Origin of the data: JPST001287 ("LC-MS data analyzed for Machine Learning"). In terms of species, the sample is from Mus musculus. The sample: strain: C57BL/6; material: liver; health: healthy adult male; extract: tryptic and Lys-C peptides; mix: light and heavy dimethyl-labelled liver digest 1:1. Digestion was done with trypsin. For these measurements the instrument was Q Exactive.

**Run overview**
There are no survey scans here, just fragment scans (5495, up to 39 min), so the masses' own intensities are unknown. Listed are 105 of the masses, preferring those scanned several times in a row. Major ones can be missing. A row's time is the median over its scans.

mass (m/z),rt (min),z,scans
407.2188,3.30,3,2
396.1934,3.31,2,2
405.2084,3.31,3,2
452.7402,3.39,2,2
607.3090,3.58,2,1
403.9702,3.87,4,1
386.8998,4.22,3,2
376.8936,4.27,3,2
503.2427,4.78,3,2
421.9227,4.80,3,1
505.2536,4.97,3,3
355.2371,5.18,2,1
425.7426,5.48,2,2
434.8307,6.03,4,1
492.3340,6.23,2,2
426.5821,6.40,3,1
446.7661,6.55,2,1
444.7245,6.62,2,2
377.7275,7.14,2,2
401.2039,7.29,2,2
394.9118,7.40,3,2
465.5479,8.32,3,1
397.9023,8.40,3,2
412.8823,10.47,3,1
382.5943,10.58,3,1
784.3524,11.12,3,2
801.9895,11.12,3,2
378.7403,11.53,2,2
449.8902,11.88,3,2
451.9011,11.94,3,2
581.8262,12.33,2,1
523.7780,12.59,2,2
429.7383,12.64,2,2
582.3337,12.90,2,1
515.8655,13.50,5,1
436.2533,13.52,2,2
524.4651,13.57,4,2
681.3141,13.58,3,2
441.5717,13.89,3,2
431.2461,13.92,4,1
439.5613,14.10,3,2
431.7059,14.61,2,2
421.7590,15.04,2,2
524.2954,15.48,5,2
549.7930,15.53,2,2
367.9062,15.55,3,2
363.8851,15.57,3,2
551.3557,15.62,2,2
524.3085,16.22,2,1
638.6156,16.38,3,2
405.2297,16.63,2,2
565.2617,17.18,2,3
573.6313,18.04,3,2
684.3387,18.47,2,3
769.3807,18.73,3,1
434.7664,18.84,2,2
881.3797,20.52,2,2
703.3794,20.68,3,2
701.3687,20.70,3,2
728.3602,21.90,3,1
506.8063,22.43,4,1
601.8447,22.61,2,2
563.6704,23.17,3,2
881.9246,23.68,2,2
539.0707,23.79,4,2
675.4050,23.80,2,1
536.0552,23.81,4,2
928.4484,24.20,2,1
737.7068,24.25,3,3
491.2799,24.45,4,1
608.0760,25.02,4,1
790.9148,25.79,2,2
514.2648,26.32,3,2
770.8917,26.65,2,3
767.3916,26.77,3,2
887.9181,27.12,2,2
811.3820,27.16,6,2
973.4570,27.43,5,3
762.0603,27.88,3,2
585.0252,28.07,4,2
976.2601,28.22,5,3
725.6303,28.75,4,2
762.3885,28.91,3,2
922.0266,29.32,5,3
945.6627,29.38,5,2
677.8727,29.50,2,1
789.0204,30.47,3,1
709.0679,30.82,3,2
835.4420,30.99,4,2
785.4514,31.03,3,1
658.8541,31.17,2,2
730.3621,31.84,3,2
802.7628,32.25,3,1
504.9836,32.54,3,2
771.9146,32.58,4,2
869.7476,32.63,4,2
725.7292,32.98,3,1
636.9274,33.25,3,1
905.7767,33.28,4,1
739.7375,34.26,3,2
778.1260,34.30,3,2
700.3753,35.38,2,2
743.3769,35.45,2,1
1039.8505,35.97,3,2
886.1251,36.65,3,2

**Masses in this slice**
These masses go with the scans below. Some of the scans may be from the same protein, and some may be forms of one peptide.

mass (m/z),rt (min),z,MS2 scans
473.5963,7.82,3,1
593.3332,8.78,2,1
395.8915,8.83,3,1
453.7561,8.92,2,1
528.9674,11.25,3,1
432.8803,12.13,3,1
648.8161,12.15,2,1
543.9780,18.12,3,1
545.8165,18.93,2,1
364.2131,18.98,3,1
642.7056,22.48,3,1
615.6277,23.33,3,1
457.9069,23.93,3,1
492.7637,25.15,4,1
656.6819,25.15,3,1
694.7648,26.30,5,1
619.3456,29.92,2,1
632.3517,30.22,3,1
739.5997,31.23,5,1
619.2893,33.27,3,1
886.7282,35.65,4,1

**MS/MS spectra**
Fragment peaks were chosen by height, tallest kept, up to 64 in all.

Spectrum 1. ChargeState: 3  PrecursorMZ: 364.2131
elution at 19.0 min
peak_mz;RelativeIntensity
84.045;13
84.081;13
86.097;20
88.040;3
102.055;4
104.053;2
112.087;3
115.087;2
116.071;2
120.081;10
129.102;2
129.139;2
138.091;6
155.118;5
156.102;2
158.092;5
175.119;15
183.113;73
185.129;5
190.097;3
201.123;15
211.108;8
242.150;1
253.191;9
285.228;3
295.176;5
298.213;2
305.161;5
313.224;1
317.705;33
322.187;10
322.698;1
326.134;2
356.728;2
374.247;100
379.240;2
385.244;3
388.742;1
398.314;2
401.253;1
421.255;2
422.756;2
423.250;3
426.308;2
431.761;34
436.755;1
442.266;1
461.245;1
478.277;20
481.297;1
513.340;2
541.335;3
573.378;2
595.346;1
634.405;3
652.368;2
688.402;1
Explained peaks: 84.045 (Imm-E-H2O) | 86.097 (Imm-L/I) | 88.040 (Imm-D) | 102.055 (a1) | 112.087 (Imm-R-NH3) | 120.081 (Imm-F) | 158.092 (y1-NH3) | 175.119 (y1) | 201.123 (a2) | 211.108 (b2-H2O) | 305.161 (y2-NH3) | 313.224 (internal K(+28.03)GV) | 317.705 (y5^2) | 322.187 (y2) | 326.134 (b3-H2O) | 374.247 (y6^2) | 385.244 (internal DIK(+28.03)) | 421.255 (y3) | 422.756 (y7-H2O^2) | 423.250 (y7-NH3^2) | 426.308 (internal IK(+28.03)GV) | 431.761 (y7^2) | 442.266 (internal DIK(+28.03)G) | 478.277 (y4) | 481.297 (y8^2) | 595.346 (b5-H2O) | 634.405 (y5) | 652.368 (b6-H2O)
Possible sequences:
1) EVDIK(+28.03)GVFR: 0.90

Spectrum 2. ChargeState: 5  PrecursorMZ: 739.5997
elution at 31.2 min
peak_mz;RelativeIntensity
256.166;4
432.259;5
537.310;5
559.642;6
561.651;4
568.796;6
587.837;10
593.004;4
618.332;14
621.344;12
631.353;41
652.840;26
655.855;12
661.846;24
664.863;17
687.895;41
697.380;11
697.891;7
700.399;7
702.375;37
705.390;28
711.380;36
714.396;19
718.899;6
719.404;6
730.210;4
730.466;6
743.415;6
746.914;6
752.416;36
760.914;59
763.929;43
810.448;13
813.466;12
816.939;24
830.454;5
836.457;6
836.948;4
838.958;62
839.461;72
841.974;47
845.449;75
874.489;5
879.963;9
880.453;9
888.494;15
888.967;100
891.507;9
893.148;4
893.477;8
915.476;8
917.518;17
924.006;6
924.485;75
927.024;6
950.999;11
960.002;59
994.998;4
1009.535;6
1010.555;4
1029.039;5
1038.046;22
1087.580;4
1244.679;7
Explained peaks: 256.166 (internal VVG) | 432.259 (y4) | 537.310 (y9^2) | 559.642 (b17^3) | 568.796 (b11^2) | 587.837 (y10^2) | 618.332 (b12^2) | 631.353 (y11^2) | 652.840 (b13-H2O^2) | 661.846 (b13^2) | 687.895 (y12^2) | 702.375 (b14-H2O^2) | 711.380 (b14^2) | 743.415 (y13-H2O^2) | 752.416 (y13^2) | 760.914 (b15^2) | 810.448 (b16^2) | 816.939 (y14^2) | 836.457 (b8) | 838.958 (b17^2) | 839.461 (b17^2 13C) | 845.449 (y15^2) | 880.453 (y16-NH3^2) | 888.494 (b18^2) | 888.967 (y16^2) | 893.477 (b9) | 915.476 (y17-H2O^2) | 917.518 (y8) | 924.006 (b19^2) | 924.485 (y17^2) | 960.002 (y18^2) | 1009.535 (y19^2) | 1029.039 (y20-H2O^2) | 1038.046 (y20^2) | 1087.580 (y21^2) | 1244.679 (y11-NH3)
Possible sequences:
1) SALEAAHK(+28.03)GWGVSVVVGVAASGEEISTRPFQLVTGR: 0.75

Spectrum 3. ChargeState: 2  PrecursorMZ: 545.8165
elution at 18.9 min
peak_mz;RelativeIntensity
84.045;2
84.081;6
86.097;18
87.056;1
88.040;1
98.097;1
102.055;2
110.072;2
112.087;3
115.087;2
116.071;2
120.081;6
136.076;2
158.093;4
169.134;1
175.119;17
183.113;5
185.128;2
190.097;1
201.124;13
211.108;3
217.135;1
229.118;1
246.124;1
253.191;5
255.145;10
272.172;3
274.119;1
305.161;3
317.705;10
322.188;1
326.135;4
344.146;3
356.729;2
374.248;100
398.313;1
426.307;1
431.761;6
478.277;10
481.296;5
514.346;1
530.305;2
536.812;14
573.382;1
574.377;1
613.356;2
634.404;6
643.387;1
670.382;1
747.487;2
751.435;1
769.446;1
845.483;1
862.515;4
Same neutral mass as scan 1, at another charge and at about the same time. Recurring here: scan 1's y1, y2, y4, y5, y5^2, y6^2, y7^2 and y8^2.
Explained peaks: 84.045 (Imm-E-H2O) | 86.097 (Imm-L/I) | 88.040 (Imm-D) | 102.055 (a1) | 112.087 (Imm-R-NH3) | 120.081 (Imm-F) | 158.093 (y1-NH3) | 175.119 (y1) | 201.124 (a2) | 211.108 (b2-H2O) | 229.118 (b2) | 305.161 (y2-NH3) | 317.705 (y5^2) | 322.188 (y2) | 326.135 (b3-H2O) | 344.146 (b3) | 374.248 (y6^2) | 426.307 (internal IK(+28.03)GV) | 431.761 (y7^2) | 478.277 (y4) | 481.296 (y8^2) | 536.812 (parent-H2O^2) | 613.356 (b5) | 634.404 (y5) | 670.382 (b6) | 747.487 (y6) | 751.435 (b7-H2O) | 769.446 (b7) | 845.483 (y7-NH3) | 862.515 (y7)
Possible sequences:
1) EVDIK(+28.03)GVFR: 0.90

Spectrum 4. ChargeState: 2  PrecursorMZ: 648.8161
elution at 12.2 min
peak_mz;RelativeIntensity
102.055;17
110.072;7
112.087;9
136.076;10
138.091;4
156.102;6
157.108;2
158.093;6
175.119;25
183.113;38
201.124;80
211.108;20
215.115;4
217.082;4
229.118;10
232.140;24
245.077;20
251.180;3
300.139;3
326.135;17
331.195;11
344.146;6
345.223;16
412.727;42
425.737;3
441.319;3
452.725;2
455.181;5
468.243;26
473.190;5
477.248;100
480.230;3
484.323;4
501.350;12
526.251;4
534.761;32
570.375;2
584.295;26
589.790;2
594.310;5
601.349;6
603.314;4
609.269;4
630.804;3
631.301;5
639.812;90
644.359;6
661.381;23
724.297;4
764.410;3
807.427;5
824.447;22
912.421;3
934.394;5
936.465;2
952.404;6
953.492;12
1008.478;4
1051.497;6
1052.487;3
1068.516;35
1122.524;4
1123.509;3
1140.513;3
Explained peaks: 102.055 (a1) | 112.087 (Imm-R-NH3) | 136.076 (Imm-Y) | 157.108 (y1-H2O) | 158.093 (y1-NH3) | 175.119 (y1) | 201.124 (a2) | 211.108 (b2-H2O) | 215.115 (y2-NH3) | 217.082 (internal DE-CO) | 229.118 (b2) | 232.140 (y2) | 245.077 (internal DE) | 326.135 (b3-H2O) | 331.195 (y5^2) | 344.146 (b3) | 345.223 (y3) | 412.727 (y6^2) | 455.181 (b4-H2O) | 468.243 (y7-H2O^2) | 473.190 (b4) | 477.248 (y7^2) | 480.230 (internal YC(+57.02)K(+28.03)) | 484.323 (y4-NH3) | 501.350 (y4) | 526.251 (y8-NH3^2) | 534.761 (y8^2) | 584.295 (y9^2) | 609.269 (internal EYC(+57.02)K(+28.03)) | 639.812 (parent-H2O^2) | 644.359 (y5-NH3) | 661.381 (y5) | 824.447 (y6) | 934.394 (b7-H2O) | 936.465 (y7-NH3) | 952.404 (b7) | 953.492 (y7) | 1051.497 (y8-NH3) | 1068.516 (y8) | 1122.524 (b9)
Possible sequences:
1) EVDEYC(+57.02)K(+28.03)IGR: 0.90

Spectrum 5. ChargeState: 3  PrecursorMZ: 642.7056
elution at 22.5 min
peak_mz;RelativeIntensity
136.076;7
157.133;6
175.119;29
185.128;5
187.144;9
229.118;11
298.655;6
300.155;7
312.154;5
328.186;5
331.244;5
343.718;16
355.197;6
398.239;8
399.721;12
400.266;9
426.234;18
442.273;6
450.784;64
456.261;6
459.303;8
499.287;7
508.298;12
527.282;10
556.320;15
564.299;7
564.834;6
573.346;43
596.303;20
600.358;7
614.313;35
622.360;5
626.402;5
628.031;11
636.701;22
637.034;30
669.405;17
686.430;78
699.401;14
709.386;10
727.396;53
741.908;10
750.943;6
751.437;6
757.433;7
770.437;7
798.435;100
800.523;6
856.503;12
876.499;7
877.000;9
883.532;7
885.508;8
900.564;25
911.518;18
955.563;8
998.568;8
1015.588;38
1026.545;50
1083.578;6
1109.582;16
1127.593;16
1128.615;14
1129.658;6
Explained peaks: 175.119 (y1) | 229.118 (internal LD) | 343.718 (y6^2) | 355.197 (b6-H2O^2) | 399.721 (b7^2) | 426.234 (b8-H2O^2) | 499.287 (y4-NH3) | 556.320 (y10-NH3^2) | 564.834 (y10^2) | 600.358 (y11^2) | 636.701 (parent-H2O^3) | 637.034 (parent-NH3^3) | 699.401 (a6) | 709.386 (b6-H2O) | 727.396 (b6) | 770.437 (a7) | 798.435 (b7) | 876.499 (b16^2) | 877.000 (b16^2 13C)
Possible sequences:
1) K(+28.03)EQLEAAASQK(+28.03)LGLLDR: 0.40

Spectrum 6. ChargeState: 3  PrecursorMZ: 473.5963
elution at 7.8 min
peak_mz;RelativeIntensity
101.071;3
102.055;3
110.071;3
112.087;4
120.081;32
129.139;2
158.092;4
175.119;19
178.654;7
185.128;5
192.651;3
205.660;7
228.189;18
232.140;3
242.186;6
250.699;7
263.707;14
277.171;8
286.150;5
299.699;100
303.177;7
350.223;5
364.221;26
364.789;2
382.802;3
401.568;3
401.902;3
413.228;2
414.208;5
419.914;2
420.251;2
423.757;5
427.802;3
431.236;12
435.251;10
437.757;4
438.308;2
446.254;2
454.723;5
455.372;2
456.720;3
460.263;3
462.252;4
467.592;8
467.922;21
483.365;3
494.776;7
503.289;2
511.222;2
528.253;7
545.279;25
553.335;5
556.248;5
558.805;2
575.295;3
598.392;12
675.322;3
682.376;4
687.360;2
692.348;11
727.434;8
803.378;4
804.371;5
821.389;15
Explained peaks: 101.071 (Imm-Q) | 102.055 (Imm-E) | 112.087 (Imm-R-NH3) | 120.081 (Imm-F) | 129.139 (a1) | 158.092 (y1-NH3) | 175.119 (y1) | 192.651 (b3^2) | 242.186 (b4^2) | 286.150 (y2-NH3) | 299.699 (b5^2) | 303.177 (y2) | 364.221 (b6^2) | 413.228 (y3-H2O) | 414.208 (y3-NH3) | 431.236 (y3) | 437.757 (b7^2) | 455.372 (a4) | 467.592 (parent-H2O^3) | 467.922 (parent-NH3^3) | 483.365 (b4) | 494.776 (b8^2) | 528.253 (y4-NH3) | 545.279 (y4) | 558.805 (b9^2) | 598.392 (b5) | 675.322 (y5-NH3) | 692.348 (y5) | 727.434 (b6) | 803.378 (y6-H2O) | 821.389 (y6)
Possible sequences:
1) (+28.03)-KK(+28.03)AVDEFNQQR: 0.90

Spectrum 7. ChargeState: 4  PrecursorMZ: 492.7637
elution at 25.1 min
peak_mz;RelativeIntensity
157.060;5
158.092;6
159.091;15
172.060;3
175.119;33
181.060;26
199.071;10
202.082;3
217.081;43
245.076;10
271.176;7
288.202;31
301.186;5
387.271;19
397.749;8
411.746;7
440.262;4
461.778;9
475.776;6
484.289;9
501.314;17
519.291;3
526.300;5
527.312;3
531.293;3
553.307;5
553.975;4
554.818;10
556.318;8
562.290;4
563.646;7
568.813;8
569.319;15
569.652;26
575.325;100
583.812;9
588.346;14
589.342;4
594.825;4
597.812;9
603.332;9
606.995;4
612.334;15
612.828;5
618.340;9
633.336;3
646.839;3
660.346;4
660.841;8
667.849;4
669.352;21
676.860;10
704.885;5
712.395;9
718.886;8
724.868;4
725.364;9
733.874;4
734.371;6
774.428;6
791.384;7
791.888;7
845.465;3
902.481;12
Explained peaks: 158.092 (y1-NH3) | 159.091 (Imm-W) | 175.119 (y1) | 202.082 (internal SN) | 217.081 (a2) | 245.076 (b2) | 271.176 (y2-NH3) | 288.202 (y2) | 301.186 (internal GSK(+28.03)) | 387.271 (y3) | 484.289 (y4-NH3) | 501.314 (y4) | 527.312 (y13^3) | 556.318 (y14^3) | 562.290 (b10^2) | 575.325 (y15^3) | 588.346 (y5) | 594.825 (y10-NH3^2) | 597.812 (b11^2) | 618.340 (y16^3) | 712.395 (y12^2) | 725.364 (b13-H2O^2) | 734.371 (b13^2) | 774.428 (y6) | 791.384 (b14^2) | 791.888 (b14^2 13C) | 845.465 (y7) | 902.481 (y8)
Possible sequences:
1) DEGSK(+28.03)AFFK(+28.03)GAWSNVLR: 0.85

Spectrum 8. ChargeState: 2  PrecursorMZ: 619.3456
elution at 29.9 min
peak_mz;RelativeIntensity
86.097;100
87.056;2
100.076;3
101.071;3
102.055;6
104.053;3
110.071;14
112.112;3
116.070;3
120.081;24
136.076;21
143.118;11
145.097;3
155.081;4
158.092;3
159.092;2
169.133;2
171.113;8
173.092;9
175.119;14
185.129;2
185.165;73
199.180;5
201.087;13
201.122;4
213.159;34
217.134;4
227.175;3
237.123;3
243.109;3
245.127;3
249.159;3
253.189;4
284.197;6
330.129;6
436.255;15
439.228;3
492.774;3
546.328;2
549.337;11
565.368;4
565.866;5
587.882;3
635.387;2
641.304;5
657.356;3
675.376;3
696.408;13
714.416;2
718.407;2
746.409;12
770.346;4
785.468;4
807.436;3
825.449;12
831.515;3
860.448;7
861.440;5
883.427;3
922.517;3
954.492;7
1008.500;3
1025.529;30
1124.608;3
Explained peaks: 86.097 (Imm-L/I) | 87.056 (Imm-N) | 102.055 (Imm-E) | 120.081 (Imm-F) | 143.118 (internal VA-CO) | 171.113 (internal VA) | 173.092 (internal AE-CO) | 185.165 (a2) | 201.087 (internal AE) | 213.159 (b2) | 284.197 (b3) | 330.129 (internal AEE) | 436.255 (y3) | 546.328 (internal EFLK(+28.03)) | 549.337 (y4) | 696.408 (y5) | 807.436 (y6-H2O) | 825.449 (y6) | 954.492 (y7) | 1008.500 (y8-NH3) | 1025.529 (y8) | 1124.608 (y9)
Possible sequences:
1) IVAEEFLK(+28.03)NF: 0.85

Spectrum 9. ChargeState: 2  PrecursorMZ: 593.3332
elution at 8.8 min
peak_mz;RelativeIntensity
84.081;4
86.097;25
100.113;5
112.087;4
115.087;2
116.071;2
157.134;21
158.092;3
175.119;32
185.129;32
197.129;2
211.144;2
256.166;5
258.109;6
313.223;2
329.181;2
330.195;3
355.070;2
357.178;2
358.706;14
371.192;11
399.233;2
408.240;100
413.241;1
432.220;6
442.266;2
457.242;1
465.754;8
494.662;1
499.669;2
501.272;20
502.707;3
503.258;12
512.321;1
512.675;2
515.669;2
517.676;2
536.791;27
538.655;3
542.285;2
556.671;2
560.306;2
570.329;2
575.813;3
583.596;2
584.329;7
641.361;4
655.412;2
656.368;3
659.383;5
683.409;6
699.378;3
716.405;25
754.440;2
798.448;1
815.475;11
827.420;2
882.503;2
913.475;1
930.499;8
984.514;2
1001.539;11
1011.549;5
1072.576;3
Explained peaks: 86.097 (Imm-L/I) | 112.087 (Imm-R-NH3) | 157.134 (a2) | 158.092 (y1-NH3) | 175.119 (y1) | 185.129 (b2) | 256.166 (b3) | 258.109 (internal AAD) | 313.223 (internal VGK(+28.03)) | 330.195 (y6^2) | 357.178 (internal AADV) | 358.706 (y7^2) | 371.192 (b4) | 399.233 (y8-H2O^2) | 408.240 (y8^2) | 432.220 (y4) | 457.242 (y9-NH3^2) | 465.754 (y9^2) | 501.272 (y10^2) | 503.258 (y5) | 536.791 (y11^2) | 584.329 (parent-H2O^2) | 655.412 (a7) | 659.383 (y6) | 683.409 (b7) | 699.378 (y7-NH3) | 716.405 (y7) | 754.440 (b8) | 798.448 (y8-NH3) | 815.475 (y8) | 882.503 (b10) | 913.475 (y9-NH3) | 930.499 (y9) | 984.514 (y10-NH3) | 1001.539 (y10) | 1011.549 (b11) | 1072.576 (y11)
Possible sequences:
1) LAADVGK(+28.03)AGAER: 0.90

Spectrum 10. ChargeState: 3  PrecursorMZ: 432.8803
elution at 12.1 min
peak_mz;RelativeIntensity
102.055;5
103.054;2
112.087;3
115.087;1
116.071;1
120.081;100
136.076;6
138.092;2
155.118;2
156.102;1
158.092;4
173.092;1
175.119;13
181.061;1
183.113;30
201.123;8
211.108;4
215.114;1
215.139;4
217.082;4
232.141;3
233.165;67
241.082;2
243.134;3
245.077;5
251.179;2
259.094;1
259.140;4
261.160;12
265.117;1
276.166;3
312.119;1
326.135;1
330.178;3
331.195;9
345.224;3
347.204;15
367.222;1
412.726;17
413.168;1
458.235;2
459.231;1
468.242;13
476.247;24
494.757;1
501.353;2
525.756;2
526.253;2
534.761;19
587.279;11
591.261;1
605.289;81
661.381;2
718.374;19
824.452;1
The same neutral mass as scan 4, in a different charge state and at about the same time. Shared peaks include scan 4's y2, y3, y4, y5, y5^2, y6, y6^2 and y8^2.
Explained peaks: 102.055 (a1) | 112.087 (Imm-R-NH3) | 136.076 (Imm-Y) | 158.092 (y1-NH3) | 175.119 (y1) | 201.123 (a2) | 211.108 (b2-H2O) | 215.114 (y2-NH3) | 232.141 (y2) | 251.179 (y4^2) | 326.135 (b3-H2O) | 331.195 (y5^2) | 345.224 (y3) | 412.726 (y6^2) | 468.242 (y7-H2O^2) | 501.353 (y4) | 525.756 (y8-H2O^2) | 526.253 (y8-NH3^2) | 534.761 (y8^2) | 661.381 (y5) | 824.452 (y6)
Possible sequences:
1) EVDEYC(+57.02)K(+28.03)IGR: 0.90

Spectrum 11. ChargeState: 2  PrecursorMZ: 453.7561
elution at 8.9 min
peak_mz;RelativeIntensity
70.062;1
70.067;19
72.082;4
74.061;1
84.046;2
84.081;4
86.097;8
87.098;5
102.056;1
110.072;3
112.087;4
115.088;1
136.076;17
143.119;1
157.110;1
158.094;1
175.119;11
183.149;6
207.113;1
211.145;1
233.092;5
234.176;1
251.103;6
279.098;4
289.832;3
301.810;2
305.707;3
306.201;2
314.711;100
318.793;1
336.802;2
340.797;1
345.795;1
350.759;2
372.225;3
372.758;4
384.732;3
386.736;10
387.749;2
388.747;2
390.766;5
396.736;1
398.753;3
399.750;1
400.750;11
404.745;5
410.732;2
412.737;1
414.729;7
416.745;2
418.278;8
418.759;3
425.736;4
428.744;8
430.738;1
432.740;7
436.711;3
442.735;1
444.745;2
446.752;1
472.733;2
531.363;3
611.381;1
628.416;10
Explained peaks: 70.067 (Imm-P) | 86.097 (Imm-L/I) | 112.087 (Imm-R-NH3) | 136.076 (Imm-Y) | 157.110 (y1-H2O) | 158.094 (y1-NH3) | 175.119 (y1) | 183.149 (internal PI-CO) | 211.145 (internal PI) | 251.103 (a2) | 279.098 (b2) | 305.707 (y5-H2O^2) | 306.201 (y5-NH3^2) | 314.711 (y5^2) | 372.225 (y6^2) | 418.278 (y3) | 531.363 (y4) | 628.416 (y5)
Possible sequences:
1) YDPISK(+28.03)R: 0.85

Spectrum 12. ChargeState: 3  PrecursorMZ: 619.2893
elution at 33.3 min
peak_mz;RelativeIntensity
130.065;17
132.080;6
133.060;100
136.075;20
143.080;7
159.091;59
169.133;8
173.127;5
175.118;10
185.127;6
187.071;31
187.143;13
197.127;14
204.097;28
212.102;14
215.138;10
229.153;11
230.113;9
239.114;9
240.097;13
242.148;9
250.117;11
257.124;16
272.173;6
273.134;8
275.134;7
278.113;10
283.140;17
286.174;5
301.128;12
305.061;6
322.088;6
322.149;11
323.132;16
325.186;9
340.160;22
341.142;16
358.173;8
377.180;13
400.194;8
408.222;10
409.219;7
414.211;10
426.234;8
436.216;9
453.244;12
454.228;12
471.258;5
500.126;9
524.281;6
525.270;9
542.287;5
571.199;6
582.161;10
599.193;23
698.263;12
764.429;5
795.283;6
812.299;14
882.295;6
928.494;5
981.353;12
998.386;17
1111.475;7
Explained peaks: 133.060 (y1) | 136.075 (Imm-Y) | 143.080 (internal AA) | 159.091 (Imm-W) | 185.127 (internal IA) | 187.071 (y2-NH3) | 187.143 (internal TI-CO) | 197.127 (internal TI-H2O) | 204.097 (y2) | 212.102 (internal QT-H2O) | 215.138 (internal TI) | 230.113 (internal QT) | 242.148 (internal IQ) | 250.117 (internal NY-CO) | 257.124 (y3-H2O) | 273.134 (internal NW-CO) | 275.134 (y3) | 278.113 (internal NY) | 286.174 (internal TIA) | 301.128 (internal NW) | 322.088 (b2) | 340.160 (internal QQT-H2O) | 358.173 (internal QQT) | 377.180 (internal NYV) | 400.194 (internal VNW) | 414.211 (internal NWI) | 471.258 (y5-H2O) | 500.126 (internal C(+119.00)NY) | 571.199 (a4) | 582.161 (b4-NH3) | 599.193 (b4) | 698.263 (b5) | 795.283 (b6-NH3) | 812.299 (b6) | 981.353 (b7-NH3) | 998.386 (b7) | 1111.475 (b8)
Possible sequences:
1) VC(+119.00)NYVNWIQQTIAAN: 0.90

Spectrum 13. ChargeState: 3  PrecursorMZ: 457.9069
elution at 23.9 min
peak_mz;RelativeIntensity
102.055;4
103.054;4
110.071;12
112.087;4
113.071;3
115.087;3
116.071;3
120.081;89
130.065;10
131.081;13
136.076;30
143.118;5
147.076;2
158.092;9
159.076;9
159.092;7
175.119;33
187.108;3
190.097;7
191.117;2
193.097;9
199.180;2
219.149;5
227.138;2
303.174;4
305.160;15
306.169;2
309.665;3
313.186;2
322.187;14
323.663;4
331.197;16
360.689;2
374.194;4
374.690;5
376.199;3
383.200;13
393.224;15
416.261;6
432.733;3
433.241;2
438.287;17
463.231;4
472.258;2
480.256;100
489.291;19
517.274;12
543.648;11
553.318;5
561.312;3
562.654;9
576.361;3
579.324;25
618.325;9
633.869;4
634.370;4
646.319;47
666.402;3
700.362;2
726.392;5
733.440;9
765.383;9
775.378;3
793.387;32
Explained peaks: 102.055 (Imm-E) | 112.087 (Imm-R-NH3) | 120.081 (Imm-F) | 131.081 (internal SA-CO) | 147.076 (a2) | 158.092 (y1-NH3) | 159.076 (internal SA) | 159.092 (Imm-W) | 175.119 (y1) | 187.108 (internal VS) | 305.160 (y2-NH3) | 313.186 (b3-H2O) | 322.187 (y2) | 323.663 (b5^2) | 331.197 (b3) | 376.199 (y3-NH3) | 393.224 (y3) | 463.231 (y4-NH3) | 472.258 (internal K(+28.03)WE) | 480.256 (y4) | 517.274 (b4) | 561.312 (y5-H2O) | 579.324 (y5) | 618.325 (a5) | 646.319 (b5) | 726.392 (y6) | 775.378 (b6-H2O) | 793.387 (b6)
Possible sequences:
1) SSK(+28.03)WEFVSAFR: 0.85

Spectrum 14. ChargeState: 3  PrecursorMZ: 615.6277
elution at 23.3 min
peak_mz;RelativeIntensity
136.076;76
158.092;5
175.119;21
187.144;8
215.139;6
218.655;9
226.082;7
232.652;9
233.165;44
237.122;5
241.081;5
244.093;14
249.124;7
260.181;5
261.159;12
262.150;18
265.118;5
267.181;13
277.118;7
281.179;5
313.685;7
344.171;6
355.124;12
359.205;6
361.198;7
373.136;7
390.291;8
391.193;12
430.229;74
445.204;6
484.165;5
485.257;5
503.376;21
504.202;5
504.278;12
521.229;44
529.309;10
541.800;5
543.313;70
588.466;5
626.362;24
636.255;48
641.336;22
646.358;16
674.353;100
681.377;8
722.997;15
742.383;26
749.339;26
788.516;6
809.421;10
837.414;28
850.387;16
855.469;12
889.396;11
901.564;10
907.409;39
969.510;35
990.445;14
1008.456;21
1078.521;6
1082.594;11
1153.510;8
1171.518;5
Explained peaks: 136.076 (Imm-Y) | 158.092 (y1-NH3) | 175.119 (y1) | 187.144 (internal TL-CO) | 215.139 (internal TL) | 237.122 (internal YT-CO) | 265.118 (internal YT) | 344.171 (y2-NH3) | 361.198 (y2) | 430.229 (b4) | 445.204 (y7-H2O^2) | 504.202 (y3-NH3) | 521.229 (y3) | 543.313 (b5) | 636.255 (y4) | 646.358 (a6) | 674.353 (b6) | 749.339 (y5) | 809.421 (a7) | 837.414 (b7) | 850.387 (y6) | 889.396 (y7-H2O) | 907.409 (y7) | 990.445 (y8-H2O) | 1008.456 (y8) | 1078.521 (b10-H2O) | 1153.510 (y9-H2O) | 1171.518 (y9)
Possible sequences:
1) K(+28.03)GTDIMYTGTLDC(+57.02)WR: 0.85

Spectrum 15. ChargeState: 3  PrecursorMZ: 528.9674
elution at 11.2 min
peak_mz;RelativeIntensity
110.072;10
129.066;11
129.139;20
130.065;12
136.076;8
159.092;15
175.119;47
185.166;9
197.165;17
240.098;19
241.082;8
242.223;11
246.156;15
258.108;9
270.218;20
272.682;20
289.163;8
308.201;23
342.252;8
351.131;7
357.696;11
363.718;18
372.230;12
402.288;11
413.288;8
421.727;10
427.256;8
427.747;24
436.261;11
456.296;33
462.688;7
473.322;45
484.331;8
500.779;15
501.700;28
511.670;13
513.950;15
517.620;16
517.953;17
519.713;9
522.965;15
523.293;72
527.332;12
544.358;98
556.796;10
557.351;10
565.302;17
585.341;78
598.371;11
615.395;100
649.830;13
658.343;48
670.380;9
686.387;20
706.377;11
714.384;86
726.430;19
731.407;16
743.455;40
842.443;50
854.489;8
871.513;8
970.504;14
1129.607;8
Explained peaks: 129.139 (a1) | 159.092 (Imm-W) | 175.119 (y1) | 240.098 (internal EQ-H2O) | 242.223 (a2) | 246.156 (y2) | 258.108 (internal EQ) | 270.218 (b2) | 272.682 (y5^2) | 308.201 (y6^2) | 357.696 (b5^2) | 363.718 (y7-NH3^2) | 372.230 (y7^2) | 402.288 (y3) | 421.727 (b6^2) | 427.747 (y8-NH3^2) | 436.261 (y8^2) | 456.296 (b3) | 473.322 (y4) | 500.779 (y9^2) | 522.965 (parent-H2O^3) | 523.293 (parent-NH3^3) | 527.332 (y5-NH3) | 544.358 (y5) | 556.796 (b9^2) | 565.302 (y10^2) | 585.341 (b4) | 598.371 (y6-NH3) | 615.395 (y6) | 649.830 (y11-NH3^2) | 658.343 (y11^2) | 670.380 (b11^2) | 686.387 (a5) | 706.377 (y12-NH3^2) | 714.384 (b5) | 726.430 (y7-NH3) | 743.455 (y7) | 842.443 (b6) | 854.489 (y8-NH3) | 871.513 (y8) | 970.504 (b7) | 1129.607 (y10)
Possible sequences:
1) K(+28.03)LWEEQQAAAK(+28.03)AR: 0.90

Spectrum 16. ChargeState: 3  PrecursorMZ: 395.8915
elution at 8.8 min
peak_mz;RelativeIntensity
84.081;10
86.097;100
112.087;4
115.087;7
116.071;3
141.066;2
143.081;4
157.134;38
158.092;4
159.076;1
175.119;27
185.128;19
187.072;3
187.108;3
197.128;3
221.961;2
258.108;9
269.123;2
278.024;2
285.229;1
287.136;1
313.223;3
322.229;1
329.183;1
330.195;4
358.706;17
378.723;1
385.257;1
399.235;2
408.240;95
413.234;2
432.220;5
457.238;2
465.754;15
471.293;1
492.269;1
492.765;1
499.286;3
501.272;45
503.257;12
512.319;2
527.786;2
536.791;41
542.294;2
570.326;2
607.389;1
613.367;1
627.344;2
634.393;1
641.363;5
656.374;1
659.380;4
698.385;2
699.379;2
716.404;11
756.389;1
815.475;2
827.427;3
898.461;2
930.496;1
The same neutral mass as scan 9, at another charge and at about the same time. Shared peaks include that scan's y7, y7^2, y8, y8^2, y9, y9^2, y10^2 and y11^2.
Explained peaks: 86.097 (Imm-L/I) | 112.087 (Imm-R-NH3) | 115.087 (internal AA-CO) | 143.081 (internal AA) | 157.134 (a2) | 158.092 (y1-NH3) | 159.076 (internal AD-CO) | 175.119 (y1) | 185.128 (b2) | 187.072 (internal AD) | 258.108 (internal AAD) | 287.136 (y2-NH3) | 313.223 (internal VGK(+28.03)) | 330.195 (y6^2) | 358.706 (y7^2) | 399.235 (y8-H2O^2) | 408.240 (y8^2) | 432.220 (y4) | 457.238 (y9-NH3^2) | 465.754 (y9^2) | 492.269 (y10-H2O^2) | 501.272 (y10^2) | 503.257 (y5) | 527.786 (y11-H2O^2) | 536.791 (y11^2) | 659.380 (y6) | 699.379 (y7-NH3) | 716.404 (y7) | 815.475 (y8) | 930.496 (y9)
Possible sequences:
1) LAADVGK(+28.03)AGAER: 0.90

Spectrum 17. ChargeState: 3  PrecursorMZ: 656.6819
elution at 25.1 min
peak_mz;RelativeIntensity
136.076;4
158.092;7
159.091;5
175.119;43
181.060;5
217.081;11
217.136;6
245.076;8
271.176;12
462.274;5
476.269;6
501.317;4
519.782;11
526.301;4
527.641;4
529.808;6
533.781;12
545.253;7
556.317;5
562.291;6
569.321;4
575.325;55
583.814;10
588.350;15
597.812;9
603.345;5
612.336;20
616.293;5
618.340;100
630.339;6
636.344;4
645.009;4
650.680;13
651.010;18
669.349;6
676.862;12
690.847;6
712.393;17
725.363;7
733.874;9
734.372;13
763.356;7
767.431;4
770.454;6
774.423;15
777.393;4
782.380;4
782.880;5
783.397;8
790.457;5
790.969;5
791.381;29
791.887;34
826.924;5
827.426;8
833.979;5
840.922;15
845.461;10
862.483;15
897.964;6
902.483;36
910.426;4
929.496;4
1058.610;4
The same neutral mass as scan 7, at another charge and at about the same time. Shared peaks include scan 7's y5, y6, y7, y8, y12^2, y14^3, y15^3 and y16^3.
Explained peaks: 158.092 (y1-NH3) | 159.091 (Imm-W) | 175.119 (y1) | 217.081 (a2) | 245.076 (b2) | 271.176 (y2-NH3) | 462.274 (internal SK(+28.03)AF) | 501.317 (y4) | 529.808 (y9^2) | 533.781 (b9^2) | 545.253 (b5) | 556.317 (y14^3) | 562.291 (b10^2) | 575.325 (y15^3) | 588.350 (y5) | 597.812 (b11^2) | 603.345 (y10^2) | 616.293 (b6) | 618.340 (y16^3) | 650.680 (parent-H2O^3) | 651.010 (parent-NH3^3) | 690.847 (b12^2) | 712.393 (y12^2) | 725.363 (b13-H2O^2) | 734.372 (b13^2) | 763.356 (b7) | 774.423 (y6) | 782.380 (b14-H2O^2) | 782.880 (b14-NH3^2) | 790.457 (y13^2) | 791.381 (b14^2) | 791.887 (b14^2 13C) | 833.979 (y14^2) | 840.922 (b15^2) | 845.461 (y7) | 862.483 (y15^2) | 902.483 (y8) | 910.426 (b8) | 1058.610 (y9)
Possible sequences:
1) DEGSK(+28.03)AFFK(+28.03)GAWSNVLR: 0.90

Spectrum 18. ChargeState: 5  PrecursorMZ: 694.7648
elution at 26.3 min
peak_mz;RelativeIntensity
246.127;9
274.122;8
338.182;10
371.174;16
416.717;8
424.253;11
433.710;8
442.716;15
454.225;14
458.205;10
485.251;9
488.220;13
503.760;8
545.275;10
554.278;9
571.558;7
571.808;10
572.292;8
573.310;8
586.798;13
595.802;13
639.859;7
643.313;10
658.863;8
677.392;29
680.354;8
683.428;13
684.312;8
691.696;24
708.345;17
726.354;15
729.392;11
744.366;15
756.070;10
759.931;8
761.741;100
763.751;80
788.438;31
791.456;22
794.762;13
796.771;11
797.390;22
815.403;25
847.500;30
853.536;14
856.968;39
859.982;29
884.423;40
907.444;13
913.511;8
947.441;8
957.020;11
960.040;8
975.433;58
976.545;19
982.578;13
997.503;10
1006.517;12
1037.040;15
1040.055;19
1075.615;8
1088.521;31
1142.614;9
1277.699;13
Explained peaks: 246.127 (internal C(+57.02)L-CO) | 274.122 (internal C(+57.02)L) | 338.182 (b3) | 371.174 (internal PIC(+57.02)) | 424.253 (y8^2) | 458.205 (internal PIC(+57.02)S) | 485.251 (b4) | 488.220 (b9^2) | 554.278 (b5-H2O) | 643.313 (b6) | 677.392 (y6) | 691.696 (y20^3) | 708.345 (internal PIC(+57.02)SLH) | 726.354 (b7-H2O) | 729.392 (y21^3) | 744.366 (b7) | 759.931 (y15^2) | 761.741 (y22^3) | 788.438 (y16^2) | 794.762 (y23^3) | 797.390 (b8-H2O) | 815.403 (b8) | 847.500 (y8) | 856.968 (y17^2) | 913.511 (y18^2) | 947.441 (a9) | 957.020 (y19^2) | 975.433 (b9) | 976.545 (y9) | 1037.040 (y20^2) | 1075.615 (y10) | 1088.521 (b10) | 1277.699 (y12)
Possible sequences:
1) ISHFSATAC(+57.02)LVPIC(+57.02)SLHGAAVTTVEGIGSTK(+28.03)TR: 0.85

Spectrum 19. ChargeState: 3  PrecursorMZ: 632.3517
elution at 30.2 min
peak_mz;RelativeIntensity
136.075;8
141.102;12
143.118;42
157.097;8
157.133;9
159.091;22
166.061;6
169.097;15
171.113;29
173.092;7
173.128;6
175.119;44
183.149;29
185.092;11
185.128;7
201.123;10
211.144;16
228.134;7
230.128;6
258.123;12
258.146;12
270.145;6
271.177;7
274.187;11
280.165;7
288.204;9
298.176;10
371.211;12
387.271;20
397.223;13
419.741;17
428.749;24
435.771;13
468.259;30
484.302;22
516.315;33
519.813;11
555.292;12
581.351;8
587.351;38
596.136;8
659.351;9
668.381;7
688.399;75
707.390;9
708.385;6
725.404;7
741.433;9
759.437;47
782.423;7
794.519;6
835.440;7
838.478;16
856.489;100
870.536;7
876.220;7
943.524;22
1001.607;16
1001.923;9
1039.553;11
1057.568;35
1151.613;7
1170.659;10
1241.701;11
Explained peaks: 141.102 (internal PA-CO) | 143.118 (a2) | 157.097 (internal SP-CO) | 157.133 (internal AI-CO) | 159.091 (Imm-W) | 169.097 (internal PA) | 171.113 (b2) | 173.092 (internal AT) | 173.128 (internal LS-CO) | 175.119 (y1) | 183.149 (internal PI-CO) | 185.092 (internal SP) | 185.128 (internal AI) | 201.123 (internal LS) | 211.144 (internal PI) | 228.134 (internal IN) | 230.128 (internal WA-CO) | 258.123 (internal WA) | 258.146 (b3) | 270.145 (internal PAT) | 271.177 (y2-NH3) | 280.165 (internal LSP-H2O) | 288.204 (y2) | 298.176 (internal LSP) | 371.211 (y7-H2O^2) | 387.271 (y3) | 397.223 (internal PIW) | 419.741 (y8-H2O^2) | 428.749 (y8^2) | 468.259 (internal PIWA) | 516.315 (y4) | 587.351 (y5) | 688.399 (y6) | 707.390 (b7-H2O) | 725.404 (b7) | 741.433 (y7-H2O) | 759.437 (y7) | 838.478 (b8) | 856.489 (y8) | 943.524 (y9) | 1039.553 (b10) | 1057.568 (y10) | 1170.659 (y11) | 1241.701 (y12)
Possible sequences:
1) GLSPIWAINSPATAEVIR: 0.99

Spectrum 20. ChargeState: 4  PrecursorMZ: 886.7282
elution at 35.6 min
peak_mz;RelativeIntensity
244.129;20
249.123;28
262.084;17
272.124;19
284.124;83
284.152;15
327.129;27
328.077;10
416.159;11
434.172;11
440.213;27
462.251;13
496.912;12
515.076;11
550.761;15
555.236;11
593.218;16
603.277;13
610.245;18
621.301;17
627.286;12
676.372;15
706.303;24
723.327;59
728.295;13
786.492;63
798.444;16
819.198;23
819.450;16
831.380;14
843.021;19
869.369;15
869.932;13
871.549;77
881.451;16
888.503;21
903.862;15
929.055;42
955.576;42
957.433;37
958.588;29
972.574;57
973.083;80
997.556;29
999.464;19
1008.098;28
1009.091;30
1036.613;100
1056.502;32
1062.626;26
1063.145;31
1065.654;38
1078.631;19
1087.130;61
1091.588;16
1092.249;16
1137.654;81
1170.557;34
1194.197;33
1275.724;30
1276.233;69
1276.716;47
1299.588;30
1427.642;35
Explained peaks: 244.129 (a3) | 272.124 (b3) | 284.124 (internal PAD) | 327.129 (internal PDN) | 440.213 (b5) | 555.236 (b6) | 603.277 (internal PDNIY) | 610.245 (internal PADPDN) | 676.372 (y7) | 786.492 (y15^2) | 871.549 (y17^2) | 888.503 (y26^3) | 929.055 (y18^2) | 972.574 (y19^2) | 973.083 (y19^2 13C) | 1008.098 (y20^2) | 1036.613 (y21^2) | 1078.631 (y22-NH3^2) | 1087.130 (y22^2) | 1091.588 (y32^3) | 1137.654 (y23^2) | 1194.197 (y24^2) | 1275.724 (y25^2) | 1276.233 (y25^2 13C)
Possible sequences:
1) DGVPADPDNIYLTTGASDGISTILK(+28.03)LLVSGGGK(+28.03)SR: 0.35

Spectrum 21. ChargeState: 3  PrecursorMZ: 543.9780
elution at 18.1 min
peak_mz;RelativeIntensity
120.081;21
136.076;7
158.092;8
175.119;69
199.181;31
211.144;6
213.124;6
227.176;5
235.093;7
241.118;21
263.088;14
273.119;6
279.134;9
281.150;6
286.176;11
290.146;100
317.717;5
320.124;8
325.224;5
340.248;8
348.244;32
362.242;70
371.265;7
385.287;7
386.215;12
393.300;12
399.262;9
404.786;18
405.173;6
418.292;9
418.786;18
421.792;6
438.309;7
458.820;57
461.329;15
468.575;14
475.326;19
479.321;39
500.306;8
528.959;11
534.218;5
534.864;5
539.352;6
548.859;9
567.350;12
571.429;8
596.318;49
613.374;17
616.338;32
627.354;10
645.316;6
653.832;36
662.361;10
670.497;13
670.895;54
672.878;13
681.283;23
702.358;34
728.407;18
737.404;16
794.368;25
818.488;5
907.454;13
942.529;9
Explained peaks: 120.081 (Imm-F) | 158.092 (y1-NH3) | 175.119 (y1) | 199.181 (internal II-CO) | 211.144 (internal IP) | 227.176 (internal II) | 273.119 (y2-NH3) | 286.176 (b2) | 290.146 (y2) | 325.224 (internal PAK(+28.03)) | 362.242 (b6^2) | 371.265 (a3) | 399.262 (b3) | 405.173 (y3) | 418.786 (b7^2) | 438.309 (internal IPAK(+28.03)) | 475.326 (b8^2) | 534.218 (y4) | 539.352 (a5) | 548.859 (b9^2) | 567.350 (b5) | 616.338 (y10^2) | 670.895 (b11^2) | 672.878 (y11^2) | 681.283 (y5) | 728.407 (b12^2) | 737.404 (y12^2) | 794.368 (y6) | 907.454 (y7)
Possible sequences:
1) (+28.03)-KEIPAK(+28.03)IIFEDDR: 0.90

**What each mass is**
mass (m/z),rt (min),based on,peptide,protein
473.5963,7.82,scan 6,(+28.03)-KK(+28.03)AVDEFNQQR,Aox3
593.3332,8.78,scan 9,LAADVGK(+28.03)AGAER,Slc25a5
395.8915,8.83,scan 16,LAADVGK(+28.03)AGAER,Slc25a5
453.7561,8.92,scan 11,YDPISK(+28.03)R,Aox3 (or a close relative)
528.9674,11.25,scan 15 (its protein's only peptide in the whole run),K(+28.03)LWEEQQAAAK(+28.03)AR,Prkcsh (rests on one peptide)
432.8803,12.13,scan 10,EVDEYC(+57.02)K(+28.03)IGR,Sord
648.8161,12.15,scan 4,EVDEYC(+57.02)K(+28.03)IGR,Sord
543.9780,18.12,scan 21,(+28.03)-KEIPAK(+28.03)IIFEDDR,Hint1
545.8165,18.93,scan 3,EVDIK(+28.03)GVFR,Sord
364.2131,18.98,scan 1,EVDIK(+28.03)GVFR,Sord
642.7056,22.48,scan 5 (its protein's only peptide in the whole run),K(+28.03)EQLEAAASQK(+28.03)LGLLDR (only a guess),"Kcnq3, if the peptide is right (rests on one peptide)"
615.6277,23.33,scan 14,K(+28.03)GTDIMYTGTLDC(+57.02)WR,Slc25a5
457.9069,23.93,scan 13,SSK(+28.03)WEFVSAFR,Aox3
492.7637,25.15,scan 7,DEGSK(+28.03)AFFK(+28.03)GAWSNVLR,Slc25a5
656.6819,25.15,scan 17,DEGSK(+28.03)AFFK(+28.03)GAWSNVLR,Slc25a5
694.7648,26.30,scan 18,ISHFSATAC(+57.02)LVPIC(+57.02)SLHGAAVTTVEGIGSTK(+28.03)TR,Aox3
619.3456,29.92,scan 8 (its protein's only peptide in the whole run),IVAEEFLK(+28.03)NF,Arpc4 (rests on one peptide)
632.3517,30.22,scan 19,GLSPIWAINSPATAEVIR,Aox3
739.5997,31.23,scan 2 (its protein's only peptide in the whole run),SALEAAHK(+28.03)GWGVSVVVGVAASGEEISTRPFQLVTGR (uncertain),"Adh5, if the peptide is right (rests on one peptide)"
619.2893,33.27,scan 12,VC(+119.00)NYVNWIQQTIAAN,"Trypsin (P00761) of Sus scrofa, a contaminant"
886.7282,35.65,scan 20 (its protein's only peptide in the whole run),DGVPADPDNIYLTTGASDGISTILK(+28.03)LLVSGGGK(+28.03)SR (only a guess),"Gpt2, if the peptide is right (rests on one peptide)"

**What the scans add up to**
- Scans 1, 3, 4 and 10: 2 peptides of Sorbitol dehydrogenase (Sord, Q64442). These scans cover residues 101-110 and 291-299 of its 357 residues.
- Scans 6, 11, 13, 18 and 19: 5 peptides of Aldehyde oxidase 3 (Aox3, G3X982). These scans cover residues 62-101, 419-429, 986-996 and 1291-1308 of its 1335 residues. 1 of the peptides could also come from a close relative.
- Scans 7, 9, 14, 16 and 17: 3 peptides of ADP/ATP translocase 2 (Slc25a5, P51881). These scans cover residues 141-152, 245-259 and 264-280 of its 298 residues.